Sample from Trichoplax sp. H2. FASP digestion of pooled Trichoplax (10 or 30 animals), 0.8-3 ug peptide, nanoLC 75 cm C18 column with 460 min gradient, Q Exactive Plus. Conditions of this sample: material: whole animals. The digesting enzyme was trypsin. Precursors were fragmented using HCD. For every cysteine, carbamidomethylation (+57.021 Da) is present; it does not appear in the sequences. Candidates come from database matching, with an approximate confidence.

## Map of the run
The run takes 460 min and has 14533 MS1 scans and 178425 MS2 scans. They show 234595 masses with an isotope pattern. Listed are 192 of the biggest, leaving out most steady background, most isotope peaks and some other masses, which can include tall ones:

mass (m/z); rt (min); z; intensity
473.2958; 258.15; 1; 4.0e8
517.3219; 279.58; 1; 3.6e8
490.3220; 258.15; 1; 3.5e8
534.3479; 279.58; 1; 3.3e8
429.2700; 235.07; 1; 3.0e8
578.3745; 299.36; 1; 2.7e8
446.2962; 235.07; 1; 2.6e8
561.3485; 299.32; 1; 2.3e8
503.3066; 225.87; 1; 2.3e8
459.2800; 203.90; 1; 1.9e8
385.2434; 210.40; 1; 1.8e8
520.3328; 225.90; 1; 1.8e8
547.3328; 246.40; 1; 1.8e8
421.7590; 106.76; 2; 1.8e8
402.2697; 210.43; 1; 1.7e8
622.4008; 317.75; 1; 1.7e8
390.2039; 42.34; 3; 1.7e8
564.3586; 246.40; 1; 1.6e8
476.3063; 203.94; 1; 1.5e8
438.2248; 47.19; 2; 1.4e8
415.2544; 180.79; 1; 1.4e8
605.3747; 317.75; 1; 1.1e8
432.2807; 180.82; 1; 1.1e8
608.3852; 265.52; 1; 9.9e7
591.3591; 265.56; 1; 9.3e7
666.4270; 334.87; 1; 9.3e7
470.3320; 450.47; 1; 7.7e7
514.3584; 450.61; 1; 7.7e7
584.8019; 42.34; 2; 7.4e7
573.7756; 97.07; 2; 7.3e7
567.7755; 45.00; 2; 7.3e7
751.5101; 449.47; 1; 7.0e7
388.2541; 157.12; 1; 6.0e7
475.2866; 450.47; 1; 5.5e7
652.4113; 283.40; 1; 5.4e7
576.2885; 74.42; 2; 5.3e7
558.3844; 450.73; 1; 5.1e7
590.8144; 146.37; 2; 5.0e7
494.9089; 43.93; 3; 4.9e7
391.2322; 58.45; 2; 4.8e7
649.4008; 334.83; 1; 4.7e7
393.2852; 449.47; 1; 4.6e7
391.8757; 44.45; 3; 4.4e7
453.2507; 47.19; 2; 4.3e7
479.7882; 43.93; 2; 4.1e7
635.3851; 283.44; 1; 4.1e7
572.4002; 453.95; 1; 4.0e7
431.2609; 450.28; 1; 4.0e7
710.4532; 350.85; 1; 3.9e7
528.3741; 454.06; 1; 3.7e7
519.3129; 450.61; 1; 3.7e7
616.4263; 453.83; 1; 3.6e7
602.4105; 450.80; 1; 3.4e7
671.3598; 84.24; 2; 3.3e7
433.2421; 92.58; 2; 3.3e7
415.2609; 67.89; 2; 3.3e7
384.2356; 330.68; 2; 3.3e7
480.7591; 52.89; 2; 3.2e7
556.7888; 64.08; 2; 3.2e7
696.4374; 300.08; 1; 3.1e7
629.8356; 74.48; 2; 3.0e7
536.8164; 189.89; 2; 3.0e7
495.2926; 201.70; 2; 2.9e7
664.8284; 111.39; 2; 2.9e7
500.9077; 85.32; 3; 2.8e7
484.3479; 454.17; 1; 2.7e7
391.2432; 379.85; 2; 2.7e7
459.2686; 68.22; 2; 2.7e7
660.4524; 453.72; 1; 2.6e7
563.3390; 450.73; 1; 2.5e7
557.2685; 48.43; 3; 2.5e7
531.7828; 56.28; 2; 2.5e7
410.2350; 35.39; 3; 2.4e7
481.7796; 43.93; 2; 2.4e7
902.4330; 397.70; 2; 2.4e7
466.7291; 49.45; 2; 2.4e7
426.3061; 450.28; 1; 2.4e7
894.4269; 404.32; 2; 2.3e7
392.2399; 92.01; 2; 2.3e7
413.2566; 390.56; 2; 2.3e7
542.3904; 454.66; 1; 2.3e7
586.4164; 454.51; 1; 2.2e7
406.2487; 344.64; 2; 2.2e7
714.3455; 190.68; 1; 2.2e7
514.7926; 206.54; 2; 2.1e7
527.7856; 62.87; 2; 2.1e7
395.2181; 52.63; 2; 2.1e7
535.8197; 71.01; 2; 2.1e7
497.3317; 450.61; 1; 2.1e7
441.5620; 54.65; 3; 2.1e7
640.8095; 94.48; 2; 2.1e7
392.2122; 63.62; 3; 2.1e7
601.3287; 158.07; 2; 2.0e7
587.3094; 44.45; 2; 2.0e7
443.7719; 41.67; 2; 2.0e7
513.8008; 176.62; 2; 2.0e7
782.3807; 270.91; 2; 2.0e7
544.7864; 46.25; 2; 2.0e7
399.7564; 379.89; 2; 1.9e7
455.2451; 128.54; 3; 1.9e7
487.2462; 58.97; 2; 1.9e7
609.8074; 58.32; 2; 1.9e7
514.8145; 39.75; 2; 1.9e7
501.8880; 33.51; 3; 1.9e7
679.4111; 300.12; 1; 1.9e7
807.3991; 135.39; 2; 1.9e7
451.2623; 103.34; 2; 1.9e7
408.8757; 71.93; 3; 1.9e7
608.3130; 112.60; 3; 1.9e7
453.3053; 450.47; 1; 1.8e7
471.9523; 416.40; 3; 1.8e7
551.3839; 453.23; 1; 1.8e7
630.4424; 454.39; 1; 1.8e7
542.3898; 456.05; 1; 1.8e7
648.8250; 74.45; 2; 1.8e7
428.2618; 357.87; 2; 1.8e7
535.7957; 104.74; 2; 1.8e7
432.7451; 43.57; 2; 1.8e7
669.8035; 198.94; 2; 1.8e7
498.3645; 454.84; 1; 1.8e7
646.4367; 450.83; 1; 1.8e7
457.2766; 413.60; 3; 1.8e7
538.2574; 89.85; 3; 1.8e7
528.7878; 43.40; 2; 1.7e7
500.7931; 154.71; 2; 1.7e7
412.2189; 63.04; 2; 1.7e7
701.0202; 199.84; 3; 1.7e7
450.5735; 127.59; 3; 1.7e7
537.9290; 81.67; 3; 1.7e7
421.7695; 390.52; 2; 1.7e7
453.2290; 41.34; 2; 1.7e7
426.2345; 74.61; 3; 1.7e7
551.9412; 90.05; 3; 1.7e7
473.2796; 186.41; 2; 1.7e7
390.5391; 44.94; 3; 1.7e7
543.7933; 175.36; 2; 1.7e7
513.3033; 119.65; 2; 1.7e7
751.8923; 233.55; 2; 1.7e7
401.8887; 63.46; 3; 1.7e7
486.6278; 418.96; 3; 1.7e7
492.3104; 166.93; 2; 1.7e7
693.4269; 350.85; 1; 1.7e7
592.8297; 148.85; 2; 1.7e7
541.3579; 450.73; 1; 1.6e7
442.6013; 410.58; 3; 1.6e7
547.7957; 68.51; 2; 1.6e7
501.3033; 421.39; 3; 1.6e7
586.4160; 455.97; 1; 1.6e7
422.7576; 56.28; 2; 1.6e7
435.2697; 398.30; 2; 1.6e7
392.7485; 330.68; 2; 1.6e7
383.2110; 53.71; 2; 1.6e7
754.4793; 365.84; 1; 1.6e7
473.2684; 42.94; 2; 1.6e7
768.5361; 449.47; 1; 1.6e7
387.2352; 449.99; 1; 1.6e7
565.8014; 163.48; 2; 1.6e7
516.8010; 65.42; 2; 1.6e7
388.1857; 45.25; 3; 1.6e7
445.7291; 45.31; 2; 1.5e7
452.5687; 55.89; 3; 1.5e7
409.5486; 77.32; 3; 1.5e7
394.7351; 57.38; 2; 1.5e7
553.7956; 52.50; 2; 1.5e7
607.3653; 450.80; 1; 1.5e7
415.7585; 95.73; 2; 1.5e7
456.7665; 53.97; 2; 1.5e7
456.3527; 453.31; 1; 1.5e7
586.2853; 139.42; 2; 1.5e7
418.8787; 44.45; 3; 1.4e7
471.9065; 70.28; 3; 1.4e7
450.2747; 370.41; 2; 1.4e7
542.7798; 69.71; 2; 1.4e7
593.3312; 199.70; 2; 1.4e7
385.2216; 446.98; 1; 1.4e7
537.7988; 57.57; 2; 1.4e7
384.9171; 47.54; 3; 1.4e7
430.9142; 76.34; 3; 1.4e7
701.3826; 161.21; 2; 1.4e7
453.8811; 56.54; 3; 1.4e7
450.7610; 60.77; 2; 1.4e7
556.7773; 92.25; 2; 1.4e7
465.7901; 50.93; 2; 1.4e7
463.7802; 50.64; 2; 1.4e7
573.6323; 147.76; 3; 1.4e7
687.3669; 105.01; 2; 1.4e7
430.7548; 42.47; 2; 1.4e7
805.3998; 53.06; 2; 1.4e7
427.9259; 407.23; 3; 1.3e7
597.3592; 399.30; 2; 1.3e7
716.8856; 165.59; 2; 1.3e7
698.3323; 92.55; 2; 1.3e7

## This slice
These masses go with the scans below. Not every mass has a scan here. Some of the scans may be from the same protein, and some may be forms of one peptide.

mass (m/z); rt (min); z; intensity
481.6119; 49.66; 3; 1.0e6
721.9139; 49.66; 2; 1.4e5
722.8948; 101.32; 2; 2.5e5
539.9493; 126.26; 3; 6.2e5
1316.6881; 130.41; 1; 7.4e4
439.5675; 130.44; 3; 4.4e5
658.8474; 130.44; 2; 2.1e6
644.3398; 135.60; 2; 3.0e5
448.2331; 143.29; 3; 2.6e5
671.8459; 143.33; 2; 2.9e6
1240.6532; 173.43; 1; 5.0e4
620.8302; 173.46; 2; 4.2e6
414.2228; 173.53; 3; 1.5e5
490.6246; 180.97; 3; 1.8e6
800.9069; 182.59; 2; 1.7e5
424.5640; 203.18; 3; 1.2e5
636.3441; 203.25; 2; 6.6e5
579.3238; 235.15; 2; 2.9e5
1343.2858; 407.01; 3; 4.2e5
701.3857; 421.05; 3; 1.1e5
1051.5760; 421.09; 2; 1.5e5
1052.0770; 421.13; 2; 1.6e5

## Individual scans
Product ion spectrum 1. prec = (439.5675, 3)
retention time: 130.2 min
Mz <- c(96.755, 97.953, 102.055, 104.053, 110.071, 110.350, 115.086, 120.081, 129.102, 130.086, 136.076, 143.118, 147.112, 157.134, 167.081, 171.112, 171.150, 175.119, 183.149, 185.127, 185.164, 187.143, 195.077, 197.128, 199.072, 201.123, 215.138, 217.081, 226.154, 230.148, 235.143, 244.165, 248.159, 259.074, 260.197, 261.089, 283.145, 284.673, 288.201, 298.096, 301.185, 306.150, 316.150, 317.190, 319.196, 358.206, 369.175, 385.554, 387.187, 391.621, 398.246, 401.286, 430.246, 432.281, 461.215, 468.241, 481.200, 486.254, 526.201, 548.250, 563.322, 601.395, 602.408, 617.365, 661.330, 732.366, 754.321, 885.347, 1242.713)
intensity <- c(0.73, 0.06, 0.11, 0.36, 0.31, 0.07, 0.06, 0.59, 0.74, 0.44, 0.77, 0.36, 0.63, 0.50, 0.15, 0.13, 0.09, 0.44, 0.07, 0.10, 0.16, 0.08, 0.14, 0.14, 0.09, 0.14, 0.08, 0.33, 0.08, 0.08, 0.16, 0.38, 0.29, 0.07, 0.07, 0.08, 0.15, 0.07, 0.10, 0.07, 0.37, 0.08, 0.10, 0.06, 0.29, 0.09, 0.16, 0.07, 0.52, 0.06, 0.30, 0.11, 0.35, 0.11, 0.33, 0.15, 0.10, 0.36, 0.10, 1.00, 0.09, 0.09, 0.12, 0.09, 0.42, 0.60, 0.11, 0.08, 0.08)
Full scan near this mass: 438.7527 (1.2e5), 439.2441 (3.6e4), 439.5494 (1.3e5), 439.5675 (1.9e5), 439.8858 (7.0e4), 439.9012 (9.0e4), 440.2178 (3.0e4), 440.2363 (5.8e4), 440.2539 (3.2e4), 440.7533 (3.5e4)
Top candidate: VASEVVAISCGPK, 0.99
From: Electron transfer flavoprotein subunit beta (TRIADDRAFT_37485, B3RU85, Trichoplax adhaerens)
Peak identities: imm. E (102.055), y1-H2O (129.102), y1-NH3 (130.086), a2 (143.118), y1 (147.112), b2 (171.112), y2-H2O (226.154), a3 (230.148), y2 (244.165), y3 (301.185), int SEV (316.150), b4-H2O (369.175), b4 (387.187), y4 (461.215), b5-H2O (468.241), b5 (486.254), y5 (548.250), y6 (661.330), y7 (732.366)

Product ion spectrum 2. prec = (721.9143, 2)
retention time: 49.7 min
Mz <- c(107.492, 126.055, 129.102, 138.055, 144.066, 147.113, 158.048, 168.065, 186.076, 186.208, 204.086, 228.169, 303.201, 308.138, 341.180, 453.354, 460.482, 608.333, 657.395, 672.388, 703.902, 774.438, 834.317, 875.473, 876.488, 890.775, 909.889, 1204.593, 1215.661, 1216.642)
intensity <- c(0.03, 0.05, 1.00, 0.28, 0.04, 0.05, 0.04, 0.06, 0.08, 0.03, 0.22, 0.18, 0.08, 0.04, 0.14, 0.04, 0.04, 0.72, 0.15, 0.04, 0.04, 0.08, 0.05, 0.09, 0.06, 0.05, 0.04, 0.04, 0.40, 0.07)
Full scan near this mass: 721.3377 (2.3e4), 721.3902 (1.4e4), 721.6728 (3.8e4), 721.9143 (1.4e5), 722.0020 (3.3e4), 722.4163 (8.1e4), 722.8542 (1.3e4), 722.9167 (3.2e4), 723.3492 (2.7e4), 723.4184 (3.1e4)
Top candidate: VKPDKTGVVTDGVK, 0.90
From: Electron transfer flavoprotein subunit beta (TRIADDRAFT_37485, B3RU85, Trichoplax adhaerens)
Peak identities: y1-H2O (129.102), y1 (147.113), b2 (228.169), y3 (303.201), int KPD (341.180), y12(2+) (608.333), y13(2+) (672.388), y8 (774.438), y9 (875.473), y12 (1215.661)

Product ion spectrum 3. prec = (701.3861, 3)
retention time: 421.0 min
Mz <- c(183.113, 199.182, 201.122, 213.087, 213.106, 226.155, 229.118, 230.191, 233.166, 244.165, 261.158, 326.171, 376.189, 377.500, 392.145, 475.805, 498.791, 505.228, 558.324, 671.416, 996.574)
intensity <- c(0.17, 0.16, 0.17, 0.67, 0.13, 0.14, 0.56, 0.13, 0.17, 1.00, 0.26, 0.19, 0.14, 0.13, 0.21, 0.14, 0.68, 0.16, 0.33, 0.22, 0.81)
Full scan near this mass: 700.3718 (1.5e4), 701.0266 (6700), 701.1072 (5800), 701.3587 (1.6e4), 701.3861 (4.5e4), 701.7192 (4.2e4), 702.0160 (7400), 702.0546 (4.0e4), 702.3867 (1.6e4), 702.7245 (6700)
Top candidate: LDEFLFLDLPDIISQVPK, 0.90
From: EF-hand domain-containing protein (TRIADDRAFT_26061, B3RY45, Trichoplax adhaerens)
Peak identities: a2 (201.122), int PD (213.087), y2-H2O (226.155), b2 (229.118), int FL-CO (233.166), y2 (244.165), int FL (261.158), int DLP (326.171), int FLD (376.189), int DEF (392.145), y9(2+) (498.791), b4 (505.228), y5 (558.324), y6 (671.416), y9 (996.574)

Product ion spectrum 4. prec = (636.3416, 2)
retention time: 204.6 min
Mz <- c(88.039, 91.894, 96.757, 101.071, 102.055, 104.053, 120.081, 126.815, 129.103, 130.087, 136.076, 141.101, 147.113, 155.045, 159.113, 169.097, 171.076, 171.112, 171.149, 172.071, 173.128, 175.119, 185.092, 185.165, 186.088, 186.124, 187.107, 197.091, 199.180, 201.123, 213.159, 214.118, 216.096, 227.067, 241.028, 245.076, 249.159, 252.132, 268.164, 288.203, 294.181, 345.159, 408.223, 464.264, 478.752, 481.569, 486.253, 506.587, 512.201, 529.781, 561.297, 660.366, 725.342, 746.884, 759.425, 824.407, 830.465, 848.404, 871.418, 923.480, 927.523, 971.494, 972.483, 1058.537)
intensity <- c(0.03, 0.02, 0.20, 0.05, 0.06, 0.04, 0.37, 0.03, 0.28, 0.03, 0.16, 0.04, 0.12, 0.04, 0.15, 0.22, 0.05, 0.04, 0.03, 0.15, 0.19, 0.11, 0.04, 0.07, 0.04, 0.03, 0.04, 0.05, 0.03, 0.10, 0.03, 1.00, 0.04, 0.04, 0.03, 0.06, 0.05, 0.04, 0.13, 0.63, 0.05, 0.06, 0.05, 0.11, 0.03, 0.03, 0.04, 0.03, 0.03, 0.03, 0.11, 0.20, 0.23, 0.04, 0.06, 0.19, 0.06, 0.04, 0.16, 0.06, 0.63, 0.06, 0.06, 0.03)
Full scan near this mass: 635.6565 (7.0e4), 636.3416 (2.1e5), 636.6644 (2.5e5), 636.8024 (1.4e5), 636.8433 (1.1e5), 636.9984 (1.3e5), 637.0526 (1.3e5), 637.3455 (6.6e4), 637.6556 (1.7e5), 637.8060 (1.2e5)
Top candidate: VNMPAVVSADLR, 0.99
From: Electron transfer flavoprotein subunit beta (TRIADDRAFT_37485, B3RU85, Trichoplax adhaerens)
Peak identities: imm. D (88.039), imm. M (104.053), int PA-CO (141.101), int VS-CO (159.113), int PA (169.097), int AV (171.112), y1 (175.119), a2 (186.124), int VS (187.107), b2-NH3 (197.091), b2 (214.118), int PAV (268.164), y2 (288.203), b3 (345.159), y9(2+) (464.264), y10(2+) (529.781), y5 (561.297), y6 (660.366), y8 (830.465), y9 (927.523)

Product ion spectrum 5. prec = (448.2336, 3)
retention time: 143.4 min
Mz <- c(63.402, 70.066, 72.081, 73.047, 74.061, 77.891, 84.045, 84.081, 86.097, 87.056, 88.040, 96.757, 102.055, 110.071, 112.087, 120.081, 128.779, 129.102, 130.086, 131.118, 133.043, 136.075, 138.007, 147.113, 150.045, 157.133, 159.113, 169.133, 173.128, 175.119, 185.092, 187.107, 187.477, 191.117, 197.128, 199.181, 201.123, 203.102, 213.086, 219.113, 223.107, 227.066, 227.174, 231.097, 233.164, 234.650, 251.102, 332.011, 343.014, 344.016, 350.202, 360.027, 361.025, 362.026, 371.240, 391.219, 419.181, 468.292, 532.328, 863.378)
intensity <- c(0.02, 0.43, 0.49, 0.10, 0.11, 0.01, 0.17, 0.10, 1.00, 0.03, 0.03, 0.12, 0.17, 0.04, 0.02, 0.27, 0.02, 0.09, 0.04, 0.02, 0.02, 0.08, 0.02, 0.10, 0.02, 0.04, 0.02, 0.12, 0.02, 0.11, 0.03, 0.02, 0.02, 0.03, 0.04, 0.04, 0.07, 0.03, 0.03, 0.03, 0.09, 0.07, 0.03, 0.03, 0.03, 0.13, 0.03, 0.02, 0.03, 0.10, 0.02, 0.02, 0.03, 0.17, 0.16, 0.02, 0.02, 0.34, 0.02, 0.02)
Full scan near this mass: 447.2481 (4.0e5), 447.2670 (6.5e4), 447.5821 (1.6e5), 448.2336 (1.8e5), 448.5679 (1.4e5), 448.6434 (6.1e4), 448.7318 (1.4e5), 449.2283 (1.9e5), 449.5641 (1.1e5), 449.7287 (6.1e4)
Top candidate: TETLSVEDPPVR, 0.75
From: Electron transfer flavoprotein subunit beta (TRIADDRAFT_37485, B3RU85, Trichoplax adhaerens), if the peptide is right
Peak identities: imm. P (70.066), imm. V (72.081), a1 (74.061), imm. E-H2O (84.045), imm. L/I (86.097), imm. D (88.040), imm. E (102.055), imm. R-NH3 (112.087), int SV-CO (159.113), int PV-CO (169.133), int LS-CO (173.128), y1 (175.119), int SV (187.107), int PV (197.128), int LS (201.123), a2 (203.102), b2-H2O (213.086), b2 (231.097), y4(2+) (234.650), y3 (371.240), y4 (468.292)

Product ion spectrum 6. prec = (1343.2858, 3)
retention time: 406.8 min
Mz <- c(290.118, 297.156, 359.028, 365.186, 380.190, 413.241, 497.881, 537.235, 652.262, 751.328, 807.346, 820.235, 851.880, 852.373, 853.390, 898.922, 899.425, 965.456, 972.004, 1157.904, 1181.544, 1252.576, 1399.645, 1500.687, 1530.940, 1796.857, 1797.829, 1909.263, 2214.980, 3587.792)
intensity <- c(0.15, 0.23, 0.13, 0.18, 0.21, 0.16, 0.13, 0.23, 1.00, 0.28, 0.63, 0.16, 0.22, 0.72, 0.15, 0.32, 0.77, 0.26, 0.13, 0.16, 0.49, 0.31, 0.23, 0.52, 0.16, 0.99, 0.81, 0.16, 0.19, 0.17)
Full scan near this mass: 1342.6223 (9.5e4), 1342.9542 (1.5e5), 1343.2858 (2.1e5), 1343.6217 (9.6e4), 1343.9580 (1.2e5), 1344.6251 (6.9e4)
Top candidate: QAIDDDCNQTGQLTAALLDWPQATFASEITVDGDSMK via the M+2 peak, 0.90
From: Electron transfer flavoprotein subunit beta (TRIADDRAFT_37485, B3RU85, Trichoplax adhaerens)
Peak identities: int PQA (297.156), y3 (365.186), int ALLD (413.241), y5 (537.235), y6 (652.262), y7 (751.328), y8 (852.373), y17(2+) (898.922), y17(2+) M+1 (899.425), y9 (965.456), y11 (1181.544), y12 (1252.576), y13 (1399.645), y14 (1500.687), y17 (1796.857), b17-H2O (1797.829)

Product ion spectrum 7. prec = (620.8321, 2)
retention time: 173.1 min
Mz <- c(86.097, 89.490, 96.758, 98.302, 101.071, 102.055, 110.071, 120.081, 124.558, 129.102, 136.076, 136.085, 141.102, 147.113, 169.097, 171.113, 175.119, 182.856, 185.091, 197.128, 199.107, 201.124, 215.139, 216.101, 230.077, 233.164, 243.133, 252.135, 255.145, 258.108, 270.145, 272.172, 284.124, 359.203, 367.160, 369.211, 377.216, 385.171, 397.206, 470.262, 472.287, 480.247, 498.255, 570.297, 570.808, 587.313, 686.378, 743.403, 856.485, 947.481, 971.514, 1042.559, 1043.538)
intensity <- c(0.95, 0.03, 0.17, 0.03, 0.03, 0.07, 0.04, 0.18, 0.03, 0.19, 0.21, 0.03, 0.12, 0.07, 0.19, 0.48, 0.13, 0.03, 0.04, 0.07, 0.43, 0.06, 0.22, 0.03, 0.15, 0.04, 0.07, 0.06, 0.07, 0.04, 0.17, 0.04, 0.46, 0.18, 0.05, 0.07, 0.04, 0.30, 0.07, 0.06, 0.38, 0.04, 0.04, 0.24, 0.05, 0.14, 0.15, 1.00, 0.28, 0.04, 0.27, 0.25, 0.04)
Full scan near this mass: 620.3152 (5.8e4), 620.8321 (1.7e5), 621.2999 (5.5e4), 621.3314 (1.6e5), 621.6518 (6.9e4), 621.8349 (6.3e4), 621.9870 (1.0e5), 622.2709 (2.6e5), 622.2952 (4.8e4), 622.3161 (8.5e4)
Top candidate: TPADLGVDISPR, 0.99
From: Electron transfer flavoprotein subunit beta (TRIADDRAFT_37485, B3RU85, Trichoplax adhaerens)
Peak identities: imm. L/I (86.097), int PA-CO (141.102), int PA (169.097), a2 (171.113), y1 (175.119), int SP (185.091), b2 (199.107), int IS (201.124), b3-H2O (252.135), y2-NH3 (255.145), b3 (270.145), y2 (272.172), int PAD (284.124), y3 (359.203), b4-H2O (367.160), b4 (385.171), int PADL (397.206), a5 (470.262), y4 (472.287), b5-H2O (480.247), b5 (498.255), y5 (587.313), y6 (686.378), y7 (743.403), y8 (856.485), y9 (971.514), y10 (1042.559)

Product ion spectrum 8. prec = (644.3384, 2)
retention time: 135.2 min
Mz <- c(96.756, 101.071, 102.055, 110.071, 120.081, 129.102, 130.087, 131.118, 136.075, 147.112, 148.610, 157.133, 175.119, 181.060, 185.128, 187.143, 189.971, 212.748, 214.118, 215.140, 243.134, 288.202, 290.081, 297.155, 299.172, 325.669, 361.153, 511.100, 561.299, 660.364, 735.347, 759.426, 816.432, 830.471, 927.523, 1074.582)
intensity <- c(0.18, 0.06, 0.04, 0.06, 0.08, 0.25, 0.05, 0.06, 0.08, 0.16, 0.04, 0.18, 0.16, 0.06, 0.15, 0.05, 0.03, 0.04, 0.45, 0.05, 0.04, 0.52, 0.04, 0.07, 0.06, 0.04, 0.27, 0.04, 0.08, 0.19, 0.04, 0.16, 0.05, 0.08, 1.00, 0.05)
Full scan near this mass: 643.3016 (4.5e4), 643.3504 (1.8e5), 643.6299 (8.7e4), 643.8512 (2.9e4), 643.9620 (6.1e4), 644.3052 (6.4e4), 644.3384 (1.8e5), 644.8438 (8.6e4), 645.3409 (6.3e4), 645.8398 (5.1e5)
Compared with scan 4, the neutral mass is about 15.99 Da heavier. The peaks in common include scan 4's b2, y1, y2, y5, y6, y8 and y9. Shifted by that mass: that scan's b3 to 361.153.
Top candidate: VNM(+15.99)PAVVSADLR, 0.99
From: Electron transfer flavoprotein subunit beta (TRIADDRAFT_37485, B3RU85, Trichoplax adhaerens)
Peak identities: y1 (175.119), b2 (214.118), y2 (288.202), b3-CH4SO (297.155), b3 (361.153), y5 (561.299), y6 (660.364), y7 (759.426), y8 (830.471), y9 (927.523)

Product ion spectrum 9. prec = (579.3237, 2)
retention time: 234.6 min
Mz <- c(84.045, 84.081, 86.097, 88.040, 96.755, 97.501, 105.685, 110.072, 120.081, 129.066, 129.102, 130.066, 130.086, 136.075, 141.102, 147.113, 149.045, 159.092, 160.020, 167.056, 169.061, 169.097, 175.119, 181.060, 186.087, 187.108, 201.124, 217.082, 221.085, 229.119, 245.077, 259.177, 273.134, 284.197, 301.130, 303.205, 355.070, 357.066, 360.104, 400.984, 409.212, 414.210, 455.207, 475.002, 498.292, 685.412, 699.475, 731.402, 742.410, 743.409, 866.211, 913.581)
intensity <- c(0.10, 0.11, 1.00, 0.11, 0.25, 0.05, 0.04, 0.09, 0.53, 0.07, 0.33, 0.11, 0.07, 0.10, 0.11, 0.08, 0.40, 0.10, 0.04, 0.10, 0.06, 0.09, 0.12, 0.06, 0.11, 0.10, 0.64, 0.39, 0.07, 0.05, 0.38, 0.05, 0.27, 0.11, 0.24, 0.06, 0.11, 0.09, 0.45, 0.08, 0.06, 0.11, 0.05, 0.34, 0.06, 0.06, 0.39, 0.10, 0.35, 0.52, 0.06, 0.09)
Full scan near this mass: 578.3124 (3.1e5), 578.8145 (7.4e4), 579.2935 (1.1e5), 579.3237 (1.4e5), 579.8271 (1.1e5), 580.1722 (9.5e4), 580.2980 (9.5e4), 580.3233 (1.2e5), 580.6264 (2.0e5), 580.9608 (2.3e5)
Top candidate: DEDVGLIIVGK, 0.99
From: Electron transfer flavoprotein subunit beta (TRIADDRAFT_37485, B3RU85, Trichoplax adhaerens)
Peak identities: imm. E-H2O (84.045), imm. K-NH3 (84.081), imm. L/I (86.097), a1 (88.040), y1-H2O (129.102), y1-NH3 (130.086), y1 (147.113), y2-NH3 (187.108), a2 (217.082), b2 (245.077), int GLI (284.197), y3 (303.205), b3 (360.104), y7 (699.475), y9 (913.581)

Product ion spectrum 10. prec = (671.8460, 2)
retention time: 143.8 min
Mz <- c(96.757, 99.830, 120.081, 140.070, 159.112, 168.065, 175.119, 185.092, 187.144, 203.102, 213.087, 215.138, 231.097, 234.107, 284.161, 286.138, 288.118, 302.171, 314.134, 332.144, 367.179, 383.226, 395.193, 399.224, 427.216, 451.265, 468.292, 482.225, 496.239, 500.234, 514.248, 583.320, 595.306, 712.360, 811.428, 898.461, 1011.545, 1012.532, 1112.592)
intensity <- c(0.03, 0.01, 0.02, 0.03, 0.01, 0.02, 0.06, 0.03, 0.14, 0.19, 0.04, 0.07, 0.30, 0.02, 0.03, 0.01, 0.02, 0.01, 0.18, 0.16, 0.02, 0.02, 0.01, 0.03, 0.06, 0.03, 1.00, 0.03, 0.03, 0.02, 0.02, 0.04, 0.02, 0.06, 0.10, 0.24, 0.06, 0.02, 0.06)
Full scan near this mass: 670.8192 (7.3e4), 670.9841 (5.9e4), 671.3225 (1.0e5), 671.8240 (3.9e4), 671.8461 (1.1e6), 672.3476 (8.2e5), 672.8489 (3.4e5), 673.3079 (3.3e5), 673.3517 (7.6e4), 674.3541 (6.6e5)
Top candidate: TETLSVEDPPVR, 0.99
From: Electron transfer flavoprotein subunit beta (TRIADDRAFT_37485, B3RU85, Trichoplax adhaerens)
Peak identities: y1 (175.119), int TL-CO (187.144), a2 (203.102), b2-H2O (213.087), int TL (215.138), b2 (231.097), int TLS-H2O (284.161), int TLS (302.171), b3-H2O (314.134), b3 (332.144), b4-H2O (427.216), y4-NH3 (451.265), y4 (468.292), b5-H2O (514.248), y5 (583.320), y6 (712.360), y7 (811.428), y8 (898.461), y9 (1011.545), y10 (1112.592)

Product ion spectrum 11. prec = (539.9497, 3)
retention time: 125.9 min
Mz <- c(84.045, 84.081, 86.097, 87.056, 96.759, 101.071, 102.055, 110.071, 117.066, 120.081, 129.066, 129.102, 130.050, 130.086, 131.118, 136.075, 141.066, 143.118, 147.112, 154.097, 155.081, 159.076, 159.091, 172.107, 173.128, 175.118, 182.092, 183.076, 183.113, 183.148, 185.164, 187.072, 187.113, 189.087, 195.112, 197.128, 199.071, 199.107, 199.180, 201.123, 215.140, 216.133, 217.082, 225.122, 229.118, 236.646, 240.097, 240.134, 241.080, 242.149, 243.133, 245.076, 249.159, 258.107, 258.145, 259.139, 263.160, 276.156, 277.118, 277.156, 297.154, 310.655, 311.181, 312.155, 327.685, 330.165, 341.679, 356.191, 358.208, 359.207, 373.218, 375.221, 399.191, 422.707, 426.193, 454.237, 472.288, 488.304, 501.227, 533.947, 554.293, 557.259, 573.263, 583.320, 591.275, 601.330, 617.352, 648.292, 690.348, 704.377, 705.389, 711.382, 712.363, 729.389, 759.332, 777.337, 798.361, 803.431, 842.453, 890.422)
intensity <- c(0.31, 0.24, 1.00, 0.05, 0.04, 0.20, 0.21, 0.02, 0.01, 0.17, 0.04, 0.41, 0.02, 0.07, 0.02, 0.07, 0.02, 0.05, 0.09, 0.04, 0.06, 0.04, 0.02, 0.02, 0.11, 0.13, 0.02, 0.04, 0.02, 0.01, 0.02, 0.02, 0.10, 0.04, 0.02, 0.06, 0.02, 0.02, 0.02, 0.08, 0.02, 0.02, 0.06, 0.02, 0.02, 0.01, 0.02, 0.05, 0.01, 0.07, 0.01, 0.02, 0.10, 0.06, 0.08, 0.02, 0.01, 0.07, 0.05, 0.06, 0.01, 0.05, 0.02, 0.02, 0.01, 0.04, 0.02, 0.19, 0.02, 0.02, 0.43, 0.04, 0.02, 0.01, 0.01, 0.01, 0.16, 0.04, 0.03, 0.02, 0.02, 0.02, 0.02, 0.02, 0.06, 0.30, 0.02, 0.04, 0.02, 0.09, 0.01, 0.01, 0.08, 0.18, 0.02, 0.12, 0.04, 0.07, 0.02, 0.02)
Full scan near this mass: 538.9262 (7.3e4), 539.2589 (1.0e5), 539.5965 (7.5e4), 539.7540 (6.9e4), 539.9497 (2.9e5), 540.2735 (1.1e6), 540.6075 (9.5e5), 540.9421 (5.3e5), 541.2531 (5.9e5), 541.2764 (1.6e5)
Top candidate: QAGSKVEDVSELVEK, 0.90
From: Electron transfer flavoprotein subunit beta (TRIADDRAFT_37485, B3RU85, Trichoplax adhaerens)
Peak identities: imm. E-H2O (84.045), imm. K-NH3 (84.081), imm. L/I (86.097), a1 (101.071), imm. E (102.055), y1-H2O (129.102), y1-NH3 (130.086), y1 (147.112), a2 (172.107), b2-H2O (182.092), b2-NH3 (183.076), b3-NH3 (240.097), y2-H2O (258.145), y2 (276.156), b6-H2O(2+) (277.156), int SEL-H2O (312.155), int SEL (330.165), b7-H2O(2+) (341.679), y3 (375.221), b8-H2O(2+) (399.191), b5-H2O (454.237), y4 (488.304), p-H2O(3+) (533.947), b6-NH3 (554.293), b11-NH3(2+) (557.259), y5 (617.352), y6 (704.377), b8-NH3 (798.361)

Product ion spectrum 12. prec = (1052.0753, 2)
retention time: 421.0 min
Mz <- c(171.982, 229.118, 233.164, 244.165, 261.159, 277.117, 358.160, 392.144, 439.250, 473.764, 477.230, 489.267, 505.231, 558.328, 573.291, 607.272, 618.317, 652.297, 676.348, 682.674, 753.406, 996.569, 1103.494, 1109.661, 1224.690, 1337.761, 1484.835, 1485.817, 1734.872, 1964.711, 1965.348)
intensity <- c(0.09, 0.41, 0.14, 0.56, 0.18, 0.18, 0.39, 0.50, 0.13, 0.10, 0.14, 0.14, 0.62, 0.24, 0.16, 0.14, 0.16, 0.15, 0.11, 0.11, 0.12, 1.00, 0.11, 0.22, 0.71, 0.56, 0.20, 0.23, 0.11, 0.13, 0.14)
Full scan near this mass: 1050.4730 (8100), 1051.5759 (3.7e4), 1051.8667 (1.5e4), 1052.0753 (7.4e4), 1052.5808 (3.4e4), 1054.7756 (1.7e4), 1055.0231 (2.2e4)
Top candidate: LDEFLFLDLPDIISQVPK via the M+1 peak, 0.99
From: EF-hand domain-containing protein (TRIADDRAFT_26061, B3RY45, Trichoplax adhaerens)
Peak identities: b2 (229.118), int FL-CO (233.164), y2 (244.165), int FL (261.159), int EF (277.117), b3 (358.160), int DEF (392.144), int LFLD (489.267), b4 (505.231), y5 (558.328), b5 (618.317), y9 (996.569), y10 (1109.661), y11 (1224.690), y12 (1337.761), y13 (1484.835)

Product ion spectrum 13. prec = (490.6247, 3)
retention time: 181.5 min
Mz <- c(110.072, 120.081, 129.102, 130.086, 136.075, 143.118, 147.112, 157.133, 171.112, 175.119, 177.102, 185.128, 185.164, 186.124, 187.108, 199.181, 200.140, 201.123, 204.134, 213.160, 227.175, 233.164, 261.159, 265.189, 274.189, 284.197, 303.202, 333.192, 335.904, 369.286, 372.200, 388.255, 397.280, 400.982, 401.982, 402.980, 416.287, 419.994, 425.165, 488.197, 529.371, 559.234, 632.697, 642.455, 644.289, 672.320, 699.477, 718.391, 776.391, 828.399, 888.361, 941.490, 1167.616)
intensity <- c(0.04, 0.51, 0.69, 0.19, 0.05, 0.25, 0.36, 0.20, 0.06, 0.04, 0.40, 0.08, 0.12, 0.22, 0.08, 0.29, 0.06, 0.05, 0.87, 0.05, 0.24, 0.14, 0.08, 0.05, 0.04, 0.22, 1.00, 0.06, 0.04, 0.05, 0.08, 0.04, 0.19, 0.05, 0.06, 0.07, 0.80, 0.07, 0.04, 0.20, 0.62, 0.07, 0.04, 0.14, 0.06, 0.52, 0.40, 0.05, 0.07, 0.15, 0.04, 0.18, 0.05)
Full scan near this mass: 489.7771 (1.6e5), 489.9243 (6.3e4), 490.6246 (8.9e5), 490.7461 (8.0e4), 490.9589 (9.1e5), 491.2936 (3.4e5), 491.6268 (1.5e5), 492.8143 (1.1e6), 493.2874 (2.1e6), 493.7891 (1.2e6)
Relative to scan 9, the neutral mass is about 312.22 Da heavier. Recurring here: that scan's y1, y3 and y7. Shifted by that mass: scan 9's b3 to 672.320 (b6 here).
Top candidate: LAKDEDVGLIIVGK, 0.99
From: Electron transfer flavoprotein subunit beta (TRIADDRAFT_37485, B3RU85, Trichoplax adhaerens)
Peak identities: y1-H2O (129.102), y1-NH3 (130.086), int GL-CO (143.118), y1 (147.112), a2 (157.133), int GL (171.112), b2 (185.128), int IV-CO (185.164), y2-H2O (186.124), y2-NH3 (187.108), int LI-CO (199.181), int AK (200.140), y2 (204.134), int IV (213.160), int LI (227.175), y5(2+) (265.189), int GLI (284.197), y3 (303.202), int GLII (397.280), y4 (416.287), int KDED (488.197), y5 (529.371), y6 (642.455), b6 (672.320), y7 (699.477), b9 (941.490)

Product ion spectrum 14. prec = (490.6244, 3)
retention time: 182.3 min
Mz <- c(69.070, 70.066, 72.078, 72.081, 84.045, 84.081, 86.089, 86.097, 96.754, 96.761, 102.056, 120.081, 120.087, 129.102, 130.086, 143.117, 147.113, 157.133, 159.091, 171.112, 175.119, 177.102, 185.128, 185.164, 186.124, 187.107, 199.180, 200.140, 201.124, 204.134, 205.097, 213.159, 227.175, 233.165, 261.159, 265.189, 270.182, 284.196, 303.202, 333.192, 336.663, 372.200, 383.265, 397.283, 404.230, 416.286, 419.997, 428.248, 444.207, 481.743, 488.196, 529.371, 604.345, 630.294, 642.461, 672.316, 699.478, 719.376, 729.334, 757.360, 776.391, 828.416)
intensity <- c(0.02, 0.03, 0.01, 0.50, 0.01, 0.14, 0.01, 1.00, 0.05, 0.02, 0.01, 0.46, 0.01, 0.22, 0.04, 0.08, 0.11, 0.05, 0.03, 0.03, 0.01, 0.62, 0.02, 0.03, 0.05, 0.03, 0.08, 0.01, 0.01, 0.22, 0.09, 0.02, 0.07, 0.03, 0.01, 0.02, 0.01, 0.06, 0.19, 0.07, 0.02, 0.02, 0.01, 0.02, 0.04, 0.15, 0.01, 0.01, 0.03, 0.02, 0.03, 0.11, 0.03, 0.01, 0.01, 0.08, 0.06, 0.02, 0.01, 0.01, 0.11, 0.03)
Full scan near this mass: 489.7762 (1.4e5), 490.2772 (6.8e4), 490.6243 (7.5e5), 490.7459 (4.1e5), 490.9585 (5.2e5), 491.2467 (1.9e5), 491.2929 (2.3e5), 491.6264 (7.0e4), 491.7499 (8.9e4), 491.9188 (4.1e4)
Same precursor as scan 13. Shared peaks include scan 13's b6, y1, y2, y3, y4, y5, y5(2+) and y7.
Top candidate: LAKDEDVGLIIVGK, 0.99
From: Electron transfer flavoprotein subunit beta (TRIADDRAFT_37485, B3RU85, Trichoplax adhaerens)
Peak identities: imm. V (72.081), imm. E-H2O (84.045), imm. K-NH3 (84.081), imm. L/I (86.097), imm. E (102.056), y1-H2O (129.102), y1-NH3 (130.086), int GL-CO (143.117), y1 (147.113), a2 (157.133), int GL (171.112), b2 (185.128), int IV-CO (185.164), y2-H2O (186.124), y2-NH3 (187.107), int LI-CO (199.180), int AK (200.140), y2 (204.134), int IV (213.159), int LI (227.175), y5(2+) (265.189), int VGL (270.182), int GLI (284.196), y3 (303.202), b6(2+) (336.663), int VGLI (383.265), int GLII (397.283), y4 (416.286), b4 (428.248), int AKDE (444.207), int KDED (488.196), y5 (529.371), b6 (672.316), y7 (699.478), b8 (828.416)

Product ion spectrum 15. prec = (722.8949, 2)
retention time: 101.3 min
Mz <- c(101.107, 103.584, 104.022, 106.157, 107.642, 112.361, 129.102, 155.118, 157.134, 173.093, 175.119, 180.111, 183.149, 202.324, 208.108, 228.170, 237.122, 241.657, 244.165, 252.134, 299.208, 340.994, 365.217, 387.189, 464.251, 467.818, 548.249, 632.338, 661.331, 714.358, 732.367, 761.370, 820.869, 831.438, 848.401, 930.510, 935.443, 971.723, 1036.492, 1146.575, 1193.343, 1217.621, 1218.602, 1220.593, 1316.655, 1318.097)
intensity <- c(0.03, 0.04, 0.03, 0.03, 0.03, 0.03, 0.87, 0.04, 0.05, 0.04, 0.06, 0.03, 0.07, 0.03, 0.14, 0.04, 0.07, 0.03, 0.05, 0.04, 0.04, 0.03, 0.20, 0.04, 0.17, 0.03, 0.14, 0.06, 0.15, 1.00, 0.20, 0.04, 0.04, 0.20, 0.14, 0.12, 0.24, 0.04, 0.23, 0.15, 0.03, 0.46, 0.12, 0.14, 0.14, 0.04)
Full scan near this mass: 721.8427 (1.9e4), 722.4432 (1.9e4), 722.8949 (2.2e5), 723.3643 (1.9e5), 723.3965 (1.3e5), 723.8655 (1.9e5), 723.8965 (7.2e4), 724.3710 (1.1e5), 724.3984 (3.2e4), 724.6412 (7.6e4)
Relative to scan 1, the neutral mass is about 128.09 Da heavier. Shared peaks include scan 1's y2, y5, y6 and y7. Shifted by that mass: that scan's b2 to 299.208 (b3 here).
Top candidate: KVASEVVAISCGPK, 0.99
From: Electron transfer flavoprotein subunit beta (TRIADDRAFT_37485, B3RU85, Trichoplax adhaerens)
Peak identities: a1 (101.107), y1-H2O (129.102), b2 (228.170), y2 (244.165), b3 (299.208), int VASE (387.189), y5 (548.249), y6 (661.331), y7-H2O (714.358), y7 (732.367), y8 (831.438), y9 (930.510), y11 (1146.575), y12 (1217.621)

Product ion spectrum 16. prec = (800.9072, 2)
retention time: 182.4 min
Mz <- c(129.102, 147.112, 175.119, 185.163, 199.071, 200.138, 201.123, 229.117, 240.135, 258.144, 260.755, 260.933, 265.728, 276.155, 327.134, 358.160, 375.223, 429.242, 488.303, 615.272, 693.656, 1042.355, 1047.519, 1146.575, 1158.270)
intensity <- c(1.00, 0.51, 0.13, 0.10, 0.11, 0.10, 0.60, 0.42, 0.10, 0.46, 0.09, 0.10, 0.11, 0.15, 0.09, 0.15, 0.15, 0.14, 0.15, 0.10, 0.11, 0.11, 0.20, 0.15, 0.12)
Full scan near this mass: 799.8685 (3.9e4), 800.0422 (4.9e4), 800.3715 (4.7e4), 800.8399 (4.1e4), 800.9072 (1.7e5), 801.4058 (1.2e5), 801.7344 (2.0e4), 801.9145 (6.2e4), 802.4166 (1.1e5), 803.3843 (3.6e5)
Compared with scan 11, the neutral mass is about 17.03 Da lighter. Recurring here: scan 11's y1, y2, y3 and y4.
Top candidate: (-17.03)-QAGSKVEDVSELVEK, 0.99
From: Electron transfer flavoprotein subunit beta (TRIADDRAFT_37485, B3RU85, Trichoplax adhaerens)
Peak identities: y1-H2O (129.102), y1 (147.112), y2-H2O (258.144), y2 (276.155), b4 (327.134), y3 (375.223), y4 (488.303), y9 (1047.519), y10 (1146.575)

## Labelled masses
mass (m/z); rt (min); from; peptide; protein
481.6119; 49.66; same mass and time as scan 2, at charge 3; VKPDKTGVVTDGVK; Electron transfer flavoprotein subunit beta (B3RU85)
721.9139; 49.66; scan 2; VKPDKTGVVTDGVK; Electron transfer flavoprotein subunit beta (B3RU85)
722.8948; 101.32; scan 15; KVASEVVAISCGPK; Electron transfer flavoprotein subunit beta (B3RU85)
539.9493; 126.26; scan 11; QAGSKVEDVSELVEK; Electron transfer flavoprotein subunit beta (B3RU85)
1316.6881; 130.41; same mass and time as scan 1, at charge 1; VASEVVAISCGPK; Electron transfer flavoprotein subunit beta (B3RU85)
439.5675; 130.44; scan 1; VASEVVAISCGPK; Electron transfer flavoprotein subunit beta (B3RU85)
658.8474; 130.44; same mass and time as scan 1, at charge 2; VASEVVAISCGPK; Electron transfer flavoprotein subunit beta (B3RU85)
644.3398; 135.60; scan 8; VNM(+15.99)PAVVSADLR; Electron transfer flavoprotein subunit beta (B3RU85)
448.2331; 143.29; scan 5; TETLSVEDPPVR (uncertain); Electron transfer flavoprotein subunit beta (B3RU85), if the peptide is right
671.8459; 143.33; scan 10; TETLSVEDPPVR; Electron transfer flavoprotein subunit beta (B3RU85)
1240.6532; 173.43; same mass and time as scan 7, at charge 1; TPADLGVDISPR; Electron transfer flavoprotein subunit beta (B3RU85)
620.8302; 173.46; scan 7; TPADLGVDISPR; Electron transfer flavoprotein subunit beta (B3RU85)
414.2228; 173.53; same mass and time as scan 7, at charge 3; TPADLGVDISPR; Electron transfer flavoprotein subunit beta (B3RU85)
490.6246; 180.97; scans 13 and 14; LAKDEDVGLIIVGK; Electron transfer flavoprotein subunit beta (B3RU85)
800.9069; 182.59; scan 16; (-17.03)-QAGSKVEDVSELVEK; Electron transfer flavoprotein subunit beta (B3RU85)
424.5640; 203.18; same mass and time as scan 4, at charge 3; VNMPAVVSADLR; Electron transfer flavoprotein subunit beta (B3RU85)
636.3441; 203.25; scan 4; VNMPAVVSADLR; Electron transfer flavoprotein subunit beta (B3RU85)
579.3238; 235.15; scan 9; DEDVGLIIVGK; Electron transfer flavoprotein subunit beta (B3RU85)
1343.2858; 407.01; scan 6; QAIDDDCNQTGQLTAALLDWPQATFASEITVDGDSMK via the M+2 peak; Electron transfer flavoprotein subunit beta (B3RU85)
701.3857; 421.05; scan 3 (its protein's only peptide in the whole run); LDEFLFLDLPDIISQVPK; EF-hand domain-containing protein (B3RY45) (rests on one peptide)
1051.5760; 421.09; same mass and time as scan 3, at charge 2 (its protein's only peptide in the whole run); LDEFLFLDLPDIISQVPK; EF-hand domain-containing protein (B3RY45) (rests on one peptide)
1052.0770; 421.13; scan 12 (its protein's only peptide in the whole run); LDEFLFLDLPDIISQVPK via the M+1 peak; EF-hand domain-containing protein (B3RY45) (rests on one peptide)

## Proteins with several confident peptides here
- Scans 1, 2, 4, 6, 7, 8, 9, 10, 11, 13, 14, 15 and 16: 10 peptides of Electron transfer flavoprotein subunit beta (TRIADDRAFT_37485, B3RU85, Trichoplax adhaerens). These scans cover residues 21-34, 55-68, 110-160, 174-185 and 209-247 of its 254 residues. Scan 5 may belong here too.